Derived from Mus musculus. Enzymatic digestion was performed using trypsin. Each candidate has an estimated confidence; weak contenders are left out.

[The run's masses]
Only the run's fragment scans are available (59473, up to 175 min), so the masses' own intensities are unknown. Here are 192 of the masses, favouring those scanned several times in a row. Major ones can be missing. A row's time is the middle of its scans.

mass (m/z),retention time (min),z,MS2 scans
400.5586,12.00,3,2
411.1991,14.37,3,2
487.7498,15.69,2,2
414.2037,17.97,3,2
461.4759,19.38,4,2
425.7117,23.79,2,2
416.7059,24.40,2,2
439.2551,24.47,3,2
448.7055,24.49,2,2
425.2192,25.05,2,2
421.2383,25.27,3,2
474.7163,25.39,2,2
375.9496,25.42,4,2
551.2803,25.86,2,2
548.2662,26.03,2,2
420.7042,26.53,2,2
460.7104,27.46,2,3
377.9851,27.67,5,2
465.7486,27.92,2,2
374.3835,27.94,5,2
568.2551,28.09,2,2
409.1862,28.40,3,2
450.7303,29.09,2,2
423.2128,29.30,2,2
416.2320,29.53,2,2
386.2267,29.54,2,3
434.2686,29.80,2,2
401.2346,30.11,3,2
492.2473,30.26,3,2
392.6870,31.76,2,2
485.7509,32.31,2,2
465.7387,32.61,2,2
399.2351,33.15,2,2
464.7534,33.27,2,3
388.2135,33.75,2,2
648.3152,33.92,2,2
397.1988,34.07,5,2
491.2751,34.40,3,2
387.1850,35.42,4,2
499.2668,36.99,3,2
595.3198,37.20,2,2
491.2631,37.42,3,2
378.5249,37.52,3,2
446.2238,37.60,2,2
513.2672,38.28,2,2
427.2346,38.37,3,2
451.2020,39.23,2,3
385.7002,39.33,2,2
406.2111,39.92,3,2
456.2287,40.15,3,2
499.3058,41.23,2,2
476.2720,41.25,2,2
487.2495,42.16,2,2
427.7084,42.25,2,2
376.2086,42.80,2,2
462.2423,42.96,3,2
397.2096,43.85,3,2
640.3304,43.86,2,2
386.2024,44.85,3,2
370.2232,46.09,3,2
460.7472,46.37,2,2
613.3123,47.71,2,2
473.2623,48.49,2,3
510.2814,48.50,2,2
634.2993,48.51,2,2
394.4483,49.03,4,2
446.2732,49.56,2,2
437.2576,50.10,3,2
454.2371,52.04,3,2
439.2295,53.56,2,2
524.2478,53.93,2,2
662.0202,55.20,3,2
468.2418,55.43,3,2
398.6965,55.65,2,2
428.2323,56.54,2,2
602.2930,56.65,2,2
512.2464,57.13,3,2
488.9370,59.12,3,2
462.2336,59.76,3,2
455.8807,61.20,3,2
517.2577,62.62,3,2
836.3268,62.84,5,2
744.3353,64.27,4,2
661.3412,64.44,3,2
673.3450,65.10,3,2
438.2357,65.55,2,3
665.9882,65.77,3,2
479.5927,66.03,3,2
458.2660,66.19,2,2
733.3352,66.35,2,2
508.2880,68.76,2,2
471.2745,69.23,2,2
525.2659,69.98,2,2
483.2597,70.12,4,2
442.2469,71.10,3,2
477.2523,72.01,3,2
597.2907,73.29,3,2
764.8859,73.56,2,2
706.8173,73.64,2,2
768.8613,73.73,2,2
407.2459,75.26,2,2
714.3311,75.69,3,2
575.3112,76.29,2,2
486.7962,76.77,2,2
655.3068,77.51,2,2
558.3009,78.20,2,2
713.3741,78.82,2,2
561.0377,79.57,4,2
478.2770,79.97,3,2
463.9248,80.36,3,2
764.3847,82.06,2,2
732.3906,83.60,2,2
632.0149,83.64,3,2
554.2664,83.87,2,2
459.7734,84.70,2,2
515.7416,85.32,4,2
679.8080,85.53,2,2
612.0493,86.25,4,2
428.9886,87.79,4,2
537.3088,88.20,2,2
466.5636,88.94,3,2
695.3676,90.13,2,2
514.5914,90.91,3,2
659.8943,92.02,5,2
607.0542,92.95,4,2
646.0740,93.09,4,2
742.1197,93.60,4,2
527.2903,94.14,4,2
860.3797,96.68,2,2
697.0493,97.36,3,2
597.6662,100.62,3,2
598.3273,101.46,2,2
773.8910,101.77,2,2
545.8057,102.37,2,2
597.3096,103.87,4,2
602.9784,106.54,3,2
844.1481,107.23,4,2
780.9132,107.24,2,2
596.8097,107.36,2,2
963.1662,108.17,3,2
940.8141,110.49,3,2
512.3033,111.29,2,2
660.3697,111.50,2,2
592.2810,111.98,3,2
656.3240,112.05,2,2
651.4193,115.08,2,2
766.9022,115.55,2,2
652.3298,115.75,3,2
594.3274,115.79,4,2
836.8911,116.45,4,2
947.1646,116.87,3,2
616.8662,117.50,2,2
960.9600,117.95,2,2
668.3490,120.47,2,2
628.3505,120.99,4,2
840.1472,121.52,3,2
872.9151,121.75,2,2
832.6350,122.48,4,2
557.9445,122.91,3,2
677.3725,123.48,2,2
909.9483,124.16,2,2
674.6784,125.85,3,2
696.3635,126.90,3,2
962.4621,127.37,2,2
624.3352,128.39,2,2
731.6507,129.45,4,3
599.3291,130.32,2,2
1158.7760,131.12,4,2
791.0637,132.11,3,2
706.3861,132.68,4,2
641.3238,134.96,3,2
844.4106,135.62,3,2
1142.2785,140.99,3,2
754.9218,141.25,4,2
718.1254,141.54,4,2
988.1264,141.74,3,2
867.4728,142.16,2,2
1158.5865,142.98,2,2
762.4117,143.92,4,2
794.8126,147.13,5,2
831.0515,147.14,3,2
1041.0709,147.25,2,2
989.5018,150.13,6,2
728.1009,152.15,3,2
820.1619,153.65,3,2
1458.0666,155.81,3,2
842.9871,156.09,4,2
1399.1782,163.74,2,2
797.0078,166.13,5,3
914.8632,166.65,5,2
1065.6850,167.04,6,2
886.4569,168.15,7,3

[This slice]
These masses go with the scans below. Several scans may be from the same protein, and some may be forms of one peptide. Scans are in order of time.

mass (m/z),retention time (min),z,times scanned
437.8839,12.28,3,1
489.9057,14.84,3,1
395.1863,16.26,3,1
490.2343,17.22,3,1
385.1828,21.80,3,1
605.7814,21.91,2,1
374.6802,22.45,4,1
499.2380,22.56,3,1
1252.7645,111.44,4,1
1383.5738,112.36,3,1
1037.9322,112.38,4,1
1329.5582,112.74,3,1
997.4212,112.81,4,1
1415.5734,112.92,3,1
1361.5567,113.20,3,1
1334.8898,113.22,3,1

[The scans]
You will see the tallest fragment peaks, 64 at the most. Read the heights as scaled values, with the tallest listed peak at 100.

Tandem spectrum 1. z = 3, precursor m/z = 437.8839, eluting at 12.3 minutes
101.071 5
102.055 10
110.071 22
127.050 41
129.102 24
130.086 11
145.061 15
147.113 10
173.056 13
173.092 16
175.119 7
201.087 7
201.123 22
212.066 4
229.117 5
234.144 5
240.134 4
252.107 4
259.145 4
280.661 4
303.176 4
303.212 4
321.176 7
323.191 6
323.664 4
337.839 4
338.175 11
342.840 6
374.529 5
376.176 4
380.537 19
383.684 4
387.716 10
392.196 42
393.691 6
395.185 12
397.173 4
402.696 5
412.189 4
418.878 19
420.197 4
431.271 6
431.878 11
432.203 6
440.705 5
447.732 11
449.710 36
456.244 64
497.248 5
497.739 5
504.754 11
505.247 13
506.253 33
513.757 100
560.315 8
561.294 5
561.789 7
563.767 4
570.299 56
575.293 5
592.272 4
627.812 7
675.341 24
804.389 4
Possible sequences:
- GDIN[Deamidated]HERGERK: 0.99
Protein: Sodium/potassium-transporting ATPase subunit beta-1 (Atp1b1, P14094)
Annotation:
102.055 immonium E
110.071 immonium H
129.102 y1-H2O
130.086 y1-NH3
145.061 a2
147.113 y1
173.056 b2
201.123 internal DI-CO
229.117 internal DI
303.212 y2
323.191 y5 2+
342.840 y8 3+
380.537 y9 3+
387.716 y6 2+
412.189 b7 2+
418.878 y10 3+
431.878 precursor-H2O 3+
432.203 precursor-NH3 3+
440.705 b8 2+
447.732 y7-NH3 2+
456.244 y7 2+
504.754 y8-H2O 2+
505.247 y8-NH3 2+
513.757 y8 2+
561.294 y9-H2O 2+
561.789 y9-NH3 2+
570.299 y9 2+
627.812 y10 2+

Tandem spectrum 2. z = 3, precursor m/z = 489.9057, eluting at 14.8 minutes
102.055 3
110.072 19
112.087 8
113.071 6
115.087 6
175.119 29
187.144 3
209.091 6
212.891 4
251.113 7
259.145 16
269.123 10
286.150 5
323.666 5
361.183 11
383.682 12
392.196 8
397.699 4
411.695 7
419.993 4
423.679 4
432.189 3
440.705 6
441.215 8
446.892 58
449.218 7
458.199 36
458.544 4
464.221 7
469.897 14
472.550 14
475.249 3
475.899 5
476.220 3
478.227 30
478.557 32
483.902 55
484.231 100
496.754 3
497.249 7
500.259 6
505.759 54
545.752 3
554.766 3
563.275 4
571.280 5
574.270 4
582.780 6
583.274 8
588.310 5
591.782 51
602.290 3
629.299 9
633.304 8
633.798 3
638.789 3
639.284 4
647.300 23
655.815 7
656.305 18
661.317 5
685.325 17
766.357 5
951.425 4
Possible sequences:
- ERGDINHERGER: 0.99
Protein: Sodium/potassium-transporting ATPase subunit beta-1 (Atp1b1, P14094)
Annotation:
102.055 a1
110.072 immonium H
112.087 immonium R-NH3
175.119 y1
259.145 y4 2+
269.123 b2-NH3
286.150 b2
323.666 y5 2+
361.183 y3
383.682 y6-NH3 2+
392.196 y6 2+
411.695 b7 2+
440.705 y7-NH3 2+
446.892 y11 3+
449.218 y7 2+
458.199 b4
476.220 b8 2+
483.902 precursor-H2O 3+
484.231 precursor-NH3 3+
496.754 y8-H2O 2+
497.249 y8-NH3 2+
500.259 y4-NH3
505.759 y8 2+
545.752 b9-NH3 2+
563.275 y9 2+
571.280 b5
574.270 b10-NH3 2+
582.780 b10 2+
583.274 y10-NH3 2+
591.782 y10 2+
629.299 y5-NH3
638.789 b11-NH3 2+
647.300 b11 2+
661.317 y11-NH3 2+
685.325 b6
766.357 y6-NH3
951.425 b8

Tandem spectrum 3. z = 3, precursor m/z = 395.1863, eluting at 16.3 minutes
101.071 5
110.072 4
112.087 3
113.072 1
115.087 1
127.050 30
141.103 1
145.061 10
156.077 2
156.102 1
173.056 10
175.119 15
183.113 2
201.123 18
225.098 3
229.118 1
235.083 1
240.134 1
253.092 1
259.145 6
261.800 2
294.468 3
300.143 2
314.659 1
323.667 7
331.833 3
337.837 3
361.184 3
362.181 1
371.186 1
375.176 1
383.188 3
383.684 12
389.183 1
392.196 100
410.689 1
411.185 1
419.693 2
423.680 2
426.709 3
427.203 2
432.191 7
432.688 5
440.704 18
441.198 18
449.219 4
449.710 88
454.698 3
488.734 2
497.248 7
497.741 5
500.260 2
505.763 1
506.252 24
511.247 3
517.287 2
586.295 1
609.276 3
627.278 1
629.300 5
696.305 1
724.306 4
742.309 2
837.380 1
Relative to scan 1, the neutral mass is about 128.09 Da lighter. Recurring here: that scan's b2 and b8 2+. Shifted by that mass, divided by the ion's charge: that scan's y2 to 175.119 (y1 here), y5 2+ to 259.145 (y4 2+ here), y6 2+ to 323.667 (y5 2+ here), y7 2+ to 392.196 (y6 2+ here), y8 2+ to 449.710 (y7 2+ here).
Possible sequences:
- GDIN[Deamidated]HERGER: 0.99
Protein: Sodium/potassium-transporting ATPase subunit beta-1 (Atp1b1, P14094)
Annotation:
110.072 immonium H
112.087 immonium R-NH3
145.061 a2
173.056 b2
175.119 y1
201.123 internal DI-CO
225.098 internal N[Deamidated]H-CO
229.118 internal DI
253.092 internal N[Deamidated]H
259.145 y4 2+
300.143 y7 3+
314.659 y5-H2O 2+
323.667 y5 2+
337.837 y8 3+
361.184 y3
383.188 y6-H2O 2+
383.684 y6-NH3 2+
389.183 precursor-H2O 3+
392.196 y6 2+
440.704 b8 2+
441.198 y7-NH3 2+
449.710 y7 2+
497.248 y8-H2O 2+
497.741 y8-NH3 2+
500.260 y4-NH3
506.252 y8 2+
517.287 y4
629.300 y5-NH3

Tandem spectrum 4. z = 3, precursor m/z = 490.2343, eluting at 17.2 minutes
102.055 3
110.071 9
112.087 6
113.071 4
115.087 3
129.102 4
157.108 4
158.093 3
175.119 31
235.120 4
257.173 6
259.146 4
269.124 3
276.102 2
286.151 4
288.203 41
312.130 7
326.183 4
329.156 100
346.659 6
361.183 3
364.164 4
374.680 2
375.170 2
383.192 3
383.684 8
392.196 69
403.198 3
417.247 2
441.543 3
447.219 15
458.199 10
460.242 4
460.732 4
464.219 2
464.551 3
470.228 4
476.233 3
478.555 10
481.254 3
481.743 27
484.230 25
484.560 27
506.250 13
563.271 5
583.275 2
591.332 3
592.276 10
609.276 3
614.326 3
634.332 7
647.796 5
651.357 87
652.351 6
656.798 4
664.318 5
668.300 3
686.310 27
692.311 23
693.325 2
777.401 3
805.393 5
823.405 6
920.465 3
Relative to scan 2, this peptide measures about 0.99 Da heavier. Shared peaks include that scan's b2, b4, y1, y3, y4 2+ and y6 2+. Moved by the same mass, divided by the ion's charge: scan 2's b6 to 686.310, b10 2+ to 583.275, b11 2+ to 647.796, y8 2+ to 506.250, y10 2+ to 592.276.
Possible sequences:
- ERGDIN[Deamidated]HERGER: 0.98
Protein: Sodium/potassium-transporting ATPase subunit beta-1 (Atp1b1, P14094)
Annotation:
102.055 a1
110.071 immonium H
112.087 immonium R-NH3
157.108 y1-H2O
158.093 y1-NH3
175.119 y1
259.146 y4 2+
269.124 b2-NH3
286.151 b2
329.156 internal RGD
361.183 y3
383.192 y6-H2O 2+
383.684 y6-NH3 2+
392.196 y6 2+
447.219 y11 3+
458.199 b4
484.230 precursor-H2O 3+
484.560 precursor-NH3 3+
506.250 y8 2+
583.275 b10 2+
592.276 y10 2+
647.796 b11 2+
668.300 b6-H2O
686.310 b6

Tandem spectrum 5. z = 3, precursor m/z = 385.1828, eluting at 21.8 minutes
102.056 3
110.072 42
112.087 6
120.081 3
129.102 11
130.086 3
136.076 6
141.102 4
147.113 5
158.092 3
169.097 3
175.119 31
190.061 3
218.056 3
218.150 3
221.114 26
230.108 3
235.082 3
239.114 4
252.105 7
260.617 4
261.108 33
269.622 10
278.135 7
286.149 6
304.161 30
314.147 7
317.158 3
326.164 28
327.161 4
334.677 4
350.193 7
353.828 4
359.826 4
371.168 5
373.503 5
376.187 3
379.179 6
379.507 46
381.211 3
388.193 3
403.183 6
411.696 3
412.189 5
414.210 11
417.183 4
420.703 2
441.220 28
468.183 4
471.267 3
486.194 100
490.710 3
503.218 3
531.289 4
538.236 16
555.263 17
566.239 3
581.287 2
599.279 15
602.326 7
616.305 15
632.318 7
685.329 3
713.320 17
Possible sequences:
- [Formyl]-ERGDINHER: 0.85
Protein: Sodium/potassium-transporting ATPase subunit beta-1 (Atp1b1, P14094)
Annotation:
102.056 immonium E
110.072 immonium H
112.087 immonium R-NH3
158.092 y1-NH3
175.119 y1
221.114 y3 2+
269.622 y4-NH3 2+
278.135 y4 2+
286.149 a2
304.161 y2
314.147 b2
326.164 y5-NH3 2+
334.677 y5 2+
371.168 b3
379.179 precursor-H2O 3+
379.507 precursor-NH3 3+
411.696 y7-H2O 2+
412.189 y7-NH3 2+
417.183 b7-NH3 2+
420.703 y7 2+
441.220 y3
468.183 b4-H2O
486.194 b4
538.236 y4-NH3
555.263 y4
599.279 b5
685.329 a6
713.320 b6

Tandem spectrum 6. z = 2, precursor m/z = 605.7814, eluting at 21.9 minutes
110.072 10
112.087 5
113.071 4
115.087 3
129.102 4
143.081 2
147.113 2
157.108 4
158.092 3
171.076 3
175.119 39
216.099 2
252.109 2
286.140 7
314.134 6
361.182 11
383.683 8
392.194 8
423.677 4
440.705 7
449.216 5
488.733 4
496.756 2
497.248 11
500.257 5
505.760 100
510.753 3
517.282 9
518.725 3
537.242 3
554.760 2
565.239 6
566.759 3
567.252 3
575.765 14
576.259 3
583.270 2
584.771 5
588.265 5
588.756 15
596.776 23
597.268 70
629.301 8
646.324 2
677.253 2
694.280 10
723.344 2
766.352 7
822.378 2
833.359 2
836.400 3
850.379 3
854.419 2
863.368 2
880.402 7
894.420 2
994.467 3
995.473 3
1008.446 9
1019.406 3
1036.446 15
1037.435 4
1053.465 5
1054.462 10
Compared with scan 3, this peptide measures about 27.01 Da heavier. The peaks in common include that scan's y1, y3, y4 and y6 2+.
Possible sequences:
- [Formyl]-GDINHERGER: 0.85
Protein: Sodium/potassium-transporting ATPase subunit beta-1 (Atp1b1, P14094)
Annotation:
110.072 immonium H
112.087 immonium R-NH3
157.108 y1-H2O
158.092 y1-NH3
175.119 y1
252.109 internal NH
286.140 a3
314.134 b3
361.182 y3
383.683 y6-NH3 2+
392.194 y6 2+
440.705 y7-NH3 2+
449.216 y7 2+
496.756 y8-H2O 2+
497.248 y8-NH3 2+
500.257 y4-NH3
505.760 y8 2+
517.282 y4
518.725 b9 2+
537.242 a5
554.760 y9-NH3 2+
565.239 b5
596.776 precursor-H2O 2+
597.268 precursor-NH3 2+
629.301 y5-NH3
646.324 y5
677.253 b6-NH3
694.280 b6
766.352 y6-NH3
833.359 b7-NH3
850.379 b7
880.402 y7-NH3
1008.446 a9
1019.406 b9-NH3
1036.446 b9

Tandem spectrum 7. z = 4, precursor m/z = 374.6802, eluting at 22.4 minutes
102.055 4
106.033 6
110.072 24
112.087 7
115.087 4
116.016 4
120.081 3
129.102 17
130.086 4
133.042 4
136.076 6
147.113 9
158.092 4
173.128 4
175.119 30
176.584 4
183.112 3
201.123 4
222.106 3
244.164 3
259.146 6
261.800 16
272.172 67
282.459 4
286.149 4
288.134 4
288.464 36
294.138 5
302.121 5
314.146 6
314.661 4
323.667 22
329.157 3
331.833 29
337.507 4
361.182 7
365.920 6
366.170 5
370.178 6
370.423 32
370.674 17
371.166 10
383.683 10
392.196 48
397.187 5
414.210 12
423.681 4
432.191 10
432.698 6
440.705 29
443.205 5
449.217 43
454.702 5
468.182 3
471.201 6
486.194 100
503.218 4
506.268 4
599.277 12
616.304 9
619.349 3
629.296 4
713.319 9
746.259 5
Against scan 2, this peptide measures about 28.00 Da heavier. Shared peaks include that scan's y1, y3, y4 2+, y5 2+, y6 2+ and y7 2+. Moved by the same mass: scan 2's b2 to 314.146, b4 to 486.194, b5 to 599.277, b6 to 713.319.
Possible sequences:
- [Formyl]-ERGDINHERGER: 0.85
Protein: Sodium/potassium-transporting ATPase subunit beta-1 (Atp1b1, P14094)
Annotation:
102.055 immonium E
110.072 immonium H
112.087 immonium R-NH3
158.092 y1-NH3
175.119 y1
259.146 y4 2+
261.800 y6 3+
286.149 a2
314.146 b2
314.661 y5-H2O 2+
323.667 y5 2+
329.157 internal RGD
337.507 y8 3+
361.182 y3
370.178 precursor-H2O 4+
370.423 precursor-NH3 4+
370.674 precursor-NH3 4+ isotope
371.166 b3
383.683 y6-NH3 2+
392.196 y6 2+
440.705 y7-NH3 2+
449.217 y7 2+
468.182 b4-H2O
486.194 b4
599.277 b5
629.296 y5-NH3
713.319 b6

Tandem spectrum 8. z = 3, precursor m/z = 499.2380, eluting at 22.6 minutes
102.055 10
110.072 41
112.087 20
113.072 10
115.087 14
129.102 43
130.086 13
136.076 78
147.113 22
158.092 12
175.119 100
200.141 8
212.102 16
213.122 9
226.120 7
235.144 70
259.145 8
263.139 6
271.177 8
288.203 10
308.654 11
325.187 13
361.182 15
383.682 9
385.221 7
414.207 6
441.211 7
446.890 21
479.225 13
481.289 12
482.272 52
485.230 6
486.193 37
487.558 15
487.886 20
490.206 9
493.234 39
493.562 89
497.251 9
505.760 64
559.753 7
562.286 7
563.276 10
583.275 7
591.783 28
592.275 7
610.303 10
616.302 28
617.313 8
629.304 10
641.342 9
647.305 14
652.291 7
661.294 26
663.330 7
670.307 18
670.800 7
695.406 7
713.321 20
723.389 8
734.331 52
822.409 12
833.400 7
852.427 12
Possible sequences:
- [Formyl]-ERGDINHERGER: 0.45
Protein: Sodium/potassium-transporting ATPase subunit beta-1 (Atp1b1, P14094), if the peptide is right
Annotation:
102.055 immonium E
110.072 immonium H
112.087 immonium R-NH3
158.092 y1-NH3
175.119 y1
259.145 y4 2+
361.182 y3
383.682 y6-NH3 2+
446.890 y11 3+
486.193 b4
493.234 precursor-H2O 3+
493.562 precursor-NH3 3+
497.251 y8-NH3 2+
505.760 y8 2+
559.753 b9-NH3 2+
563.276 y9 2+
583.275 y10-NH3 2+
591.783 y10 2+
629.304 y5-NH3
652.291 b11-H2O 2+
661.294 b11 2+
713.321 b6

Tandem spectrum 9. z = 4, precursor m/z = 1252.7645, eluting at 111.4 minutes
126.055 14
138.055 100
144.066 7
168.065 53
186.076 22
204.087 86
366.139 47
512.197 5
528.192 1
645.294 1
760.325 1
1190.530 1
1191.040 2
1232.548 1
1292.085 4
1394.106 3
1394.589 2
Possible sequences: no confident match

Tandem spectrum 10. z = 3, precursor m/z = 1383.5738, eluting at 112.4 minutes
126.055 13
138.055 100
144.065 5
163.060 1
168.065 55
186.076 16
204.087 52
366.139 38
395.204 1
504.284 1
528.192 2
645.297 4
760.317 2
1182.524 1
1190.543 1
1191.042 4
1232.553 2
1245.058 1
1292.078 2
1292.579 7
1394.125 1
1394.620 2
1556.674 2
Possible sequences:
- FKLDWLGNC[Carbamidomethyl]SGLNDDSYGYR with an N-glycan of about 1769 Da, composition not settled: 0.90
Protein: Sodium/potassium-transporting ATPase subunit beta-1 (Atp1b1, P14094)
Annotation:
138.055 HexNAc fragment
144.065 HexNAc fragment
168.065 HexNAc-2H2O
186.076 HexNAc-H2O
204.087 HexNAc
366.139 HexHexNAc
395.204 y3
504.284 b4
528.192 Hex2HexNAc
645.297 y5
760.317 y6
1190.543 Y0 2+
1292.078 Y1 2+

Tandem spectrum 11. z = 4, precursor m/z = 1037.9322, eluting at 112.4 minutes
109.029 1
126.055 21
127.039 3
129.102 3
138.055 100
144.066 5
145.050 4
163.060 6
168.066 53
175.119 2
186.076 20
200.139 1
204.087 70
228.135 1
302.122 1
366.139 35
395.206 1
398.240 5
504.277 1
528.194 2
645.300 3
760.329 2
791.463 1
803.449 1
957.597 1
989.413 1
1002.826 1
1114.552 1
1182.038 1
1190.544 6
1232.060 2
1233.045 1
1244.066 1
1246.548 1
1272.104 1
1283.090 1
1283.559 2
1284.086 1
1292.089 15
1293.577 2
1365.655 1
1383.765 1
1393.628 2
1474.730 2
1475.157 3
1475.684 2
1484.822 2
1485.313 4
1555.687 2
Possible sequences:
- FKLDWLGNC[Carbamidomethyl]SGLNDDSYGYR plus an N-glycan near 1769 Da; its composition is open: 0.90
Protein: Sodium/potassium-transporting ATPase subunit beta-1 (Atp1b1, P14094)
Annotation:
138.055 HexNAc fragment
144.066 HexNAc fragment
168.066 HexNAc-2H2O
175.119 y1
186.076 HexNAc-H2O
200.139 internal LN-CO
204.087 HexNAc
228.135 internal LN
366.139 HexHexNAc
395.206 y3
504.277 b4
528.194 Hex2HexNAc
645.300 y5
760.329 y6
803.449 b6
989.413 y8
1190.544 Y0 2+
1246.548 y11
1292.089 Y1 2+
1393.628 Y2 2+
1555.687 Y4 2+

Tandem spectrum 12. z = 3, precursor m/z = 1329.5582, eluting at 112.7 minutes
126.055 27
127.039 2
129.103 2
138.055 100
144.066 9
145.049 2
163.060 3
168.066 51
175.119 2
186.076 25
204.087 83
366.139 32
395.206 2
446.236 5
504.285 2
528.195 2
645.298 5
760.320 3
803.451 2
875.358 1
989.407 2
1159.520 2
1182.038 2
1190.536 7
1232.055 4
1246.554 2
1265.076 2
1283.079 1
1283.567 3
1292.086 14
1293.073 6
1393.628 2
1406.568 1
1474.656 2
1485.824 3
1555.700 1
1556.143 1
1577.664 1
Possible sequences:
- FKLDWLGNC[Carbamidomethyl]SGLNDDSYGYR carrying about 1607 Da of N-glycan of unsettled composition: 0.90
Protein: Sodium/potassium-transporting ATPase subunit beta-1 (Atp1b1, P14094)
Annotation:
138.055 HexNAc fragment
144.066 HexNAc fragment
168.066 HexNAc-2H2O
175.119 y1
186.076 HexNAc-H2O
204.087 HexNAc
366.139 HexHexNAc
395.206 y3
504.285 b4
528.195 Hex2HexNAc
645.298 y5
760.320 y6
803.451 b6
875.358 y7
989.407 y8
1159.520 y10
1190.536 Y0 2+
1246.554 y11
1292.086 Y1 2+
1393.628 Y2 2+
1406.568 y12
1474.656 Y3 2+

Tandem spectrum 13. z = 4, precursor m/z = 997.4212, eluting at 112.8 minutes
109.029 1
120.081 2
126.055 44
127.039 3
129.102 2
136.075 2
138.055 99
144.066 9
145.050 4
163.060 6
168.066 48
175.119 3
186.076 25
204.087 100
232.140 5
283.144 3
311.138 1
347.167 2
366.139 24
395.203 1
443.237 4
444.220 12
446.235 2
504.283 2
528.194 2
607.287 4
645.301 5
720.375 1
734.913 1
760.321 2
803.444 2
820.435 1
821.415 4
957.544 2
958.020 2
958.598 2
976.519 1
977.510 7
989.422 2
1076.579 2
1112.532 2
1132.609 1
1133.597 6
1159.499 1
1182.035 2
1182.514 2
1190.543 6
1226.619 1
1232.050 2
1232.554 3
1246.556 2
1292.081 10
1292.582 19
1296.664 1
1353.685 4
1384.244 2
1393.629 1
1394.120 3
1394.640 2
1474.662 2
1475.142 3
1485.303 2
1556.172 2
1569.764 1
Possible sequences:
- FKLDWLGNC[Carbamidomethyl]SGLNDDSYGYR plus an N-glycan near 1607 Da; its composition is open: 0.90
Protein: Sodium/potassium-transporting ATPase subunit beta-1 (Atp1b1, P14094)
Annotation:
120.081 immonium F
136.075 immonium Y
138.055 HexNAc fragment
144.066 HexNAc fragment
168.066 HexNAc-2H2O
175.119 y1
186.076 HexNAc-H2O
204.087 HexNAc
366.139 HexHexNAc
395.203 y3
504.283 b4
528.194 Hex2HexNAc
645.301 y5
760.321 y6
803.444 b6
1159.499 y10
1190.543 Y0 2+
1292.081 Y1 2+
1292.582 Y1 2+ isotope
1393.629 Y2 2+
1394.120 Y2 2+ isotope
1474.662 Y3 2+

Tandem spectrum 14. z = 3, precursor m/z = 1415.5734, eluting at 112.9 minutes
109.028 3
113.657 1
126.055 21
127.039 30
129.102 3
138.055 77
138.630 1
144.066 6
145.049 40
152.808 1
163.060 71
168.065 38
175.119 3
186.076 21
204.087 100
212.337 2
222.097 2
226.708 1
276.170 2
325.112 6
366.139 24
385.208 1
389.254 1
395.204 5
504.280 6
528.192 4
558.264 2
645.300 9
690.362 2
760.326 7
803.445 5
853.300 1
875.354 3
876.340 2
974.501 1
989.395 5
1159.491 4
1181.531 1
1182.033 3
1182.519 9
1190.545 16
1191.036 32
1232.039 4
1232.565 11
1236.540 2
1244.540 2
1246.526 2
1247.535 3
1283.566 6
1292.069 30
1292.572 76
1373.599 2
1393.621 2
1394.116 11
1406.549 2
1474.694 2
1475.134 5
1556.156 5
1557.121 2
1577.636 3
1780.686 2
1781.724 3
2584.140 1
Possible sequences:
- FKLDWLGN[Glycan:HexNAc2Hex9]C[Carbamidomethyl]SGLNDDSYGYR: 0.90
Protein: Sodium/potassium-transporting ATPase subunit beta-1 (Atp1b1, P14094)
Annotation:
138.055 HexNAc fragment
144.066 HexNAc fragment
168.065 HexNAc-2H2O
175.119 y1
186.076 HexNAc-H2O
204.087 HexNAc
276.170 b2
366.139 HexHexNAc
389.254 b3
395.204 y3
504.280 b4
528.192 Hex2HexNAc
558.264 y4
645.300 y5
690.362 b5
760.326 y6
803.445 b6
875.354 y7
974.501 b8
989.395 y8
1159.491 y10
1190.545 Y0 2+
1191.036 Y0 2+ isotope
1246.526 y11
1247.535 y11 isotope
1292.069 Y1 2+
1292.572 Y1 2+ isotope
1393.621 Y2 2+
1406.549 y12
1577.636 y14

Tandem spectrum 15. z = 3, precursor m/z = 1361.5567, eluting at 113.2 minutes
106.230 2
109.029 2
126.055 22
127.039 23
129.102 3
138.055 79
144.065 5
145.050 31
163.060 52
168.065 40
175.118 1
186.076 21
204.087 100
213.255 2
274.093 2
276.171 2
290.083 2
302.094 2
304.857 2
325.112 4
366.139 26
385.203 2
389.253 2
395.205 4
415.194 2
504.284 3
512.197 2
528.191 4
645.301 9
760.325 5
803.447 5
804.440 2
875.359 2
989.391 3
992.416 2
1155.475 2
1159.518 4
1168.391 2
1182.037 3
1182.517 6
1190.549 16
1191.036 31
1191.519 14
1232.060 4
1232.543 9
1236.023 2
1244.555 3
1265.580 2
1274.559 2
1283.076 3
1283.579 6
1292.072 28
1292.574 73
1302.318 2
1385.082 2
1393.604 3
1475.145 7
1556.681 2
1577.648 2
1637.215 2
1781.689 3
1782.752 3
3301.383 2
Possible sequences:
- FKLDWLGNC[Carbamidomethyl]SGLNDDSYGYR plus an N-glycan near 1703 Da; its composition is open: 0.90
Protein: Sodium/potassium-transporting ATPase subunit beta-1 (Atp1b1, P14094)
Annotation:
138.055 HexNAc fragment
144.065 HexNAc fragment
168.065 HexNAc-2H2O
175.118 y1
186.076 HexNAc-H2O
204.087 HexNAc
276.171 b2
366.139 HexHexNAc
389.253 b3
395.205 y3
504.284 b4
528.191 Hex2HexNAc
645.301 y5
760.325 y6
803.447 b6
875.359 y7
989.391 y8
1159.518 y10
1190.549 Y0 2+
1292.072 Y1 2+
1292.574 Y1 2+ isotope
1393.604 Y2 2+
1577.648 y14

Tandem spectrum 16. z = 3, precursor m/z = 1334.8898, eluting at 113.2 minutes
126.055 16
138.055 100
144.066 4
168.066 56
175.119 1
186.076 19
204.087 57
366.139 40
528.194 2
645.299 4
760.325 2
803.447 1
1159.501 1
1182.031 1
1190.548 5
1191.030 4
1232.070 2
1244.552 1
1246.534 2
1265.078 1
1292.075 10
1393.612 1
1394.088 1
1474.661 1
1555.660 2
Possible sequences:
- FKLDWLGN[Glycan:HexNAc4Hex5]C[Carbamidomethyl]SGLNDDSYGYR: 0.90
Protein: Sodium/potassium-transporting ATPase subunit beta-1 (Atp1b1, P14094)
Annotation:
138.055 HexNAc fragment
144.066 HexNAc fragment
168.066 HexNAc-2H2O
175.119 y1
186.076 HexNAc-H2O
204.087 HexNAc
366.139 HexHexNAc
528.194 Hex2HexNAc
645.299 y5
760.325 y6
803.447 b6
1159.501 y10
1246.534 y11
1292.075 Y1 2+
1393.612 Y2 2+
1555.660 Y4 2+

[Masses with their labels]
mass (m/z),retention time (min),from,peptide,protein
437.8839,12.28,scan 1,GDIN[Deamidated]HERGERK,Atp1b1
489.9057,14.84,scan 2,ERGDINHERGER,Atp1b1
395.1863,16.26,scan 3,GDIN[Deamidated]HERGER,Atp1b1
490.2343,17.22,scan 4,ERGDIN[Deamidated]HERGER,Atp1b1
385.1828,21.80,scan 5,[Formyl]-ERGDINHER,Atp1b1
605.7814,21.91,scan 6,[Formyl]-GDINHERGER,Atp1b1
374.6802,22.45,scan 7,[Formyl]-ERGDINHERGER,Atp1b1
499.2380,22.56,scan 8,[Formyl]-ERGDINHERGER (only a guess),"Atp1b1, if the peptide is right"
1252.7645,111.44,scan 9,unlabelled,-
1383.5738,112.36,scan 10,"FKLDWLGNC[Carbamidomethyl]SGLNDDSYGYR with an N-glycan of about 1769 Da, composition not settled",Atp1b1
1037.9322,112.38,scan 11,FKLDWLGNC[Carbamidomethyl]SGLNDDSYGYR carrying about 1769 Da of N-glycan of unsettled composition,Atp1b1
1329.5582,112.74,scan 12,"FKLDWLGNC[Carbamidomethyl]SGLNDDSYGYR, glycosylated (about 1607 Da of glycan, composition uncertain)",Atp1b1
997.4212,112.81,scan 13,"FKLDWLGNC[Carbamidomethyl]SGLNDDSYGYR with an N-glycan of about 1607 Da, composition not settled",Atp1b1
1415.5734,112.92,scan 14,FKLDWLGN[Glycan:HexNAc2Hex9]C[Carbamidomethyl]SGLNDDSYGYR,Atp1b1
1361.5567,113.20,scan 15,"FKLDWLGNC[Carbamidomethyl]SGLNDDSYGYR, glycosylated (about 1703 Da of glycan, composition uncertain)",Atp1b1
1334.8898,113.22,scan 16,FKLDWLGN[Glycan:HexNAc4Hex5]C[Carbamidomethyl]SGLNDDSYGYR,Atp1b1

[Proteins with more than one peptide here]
- Scans 1, 2, 3, 4, 5, 6, 7, 10, 11, 12, 13, 14, 15 and 16: 5 peptides of Sodium/potassium-transporting ATPase subunit beta-1 (Atp1b1, P14094). These scans cover residues 135-147 and 151-170 of its 304 residues. Scan 8 may belong here too.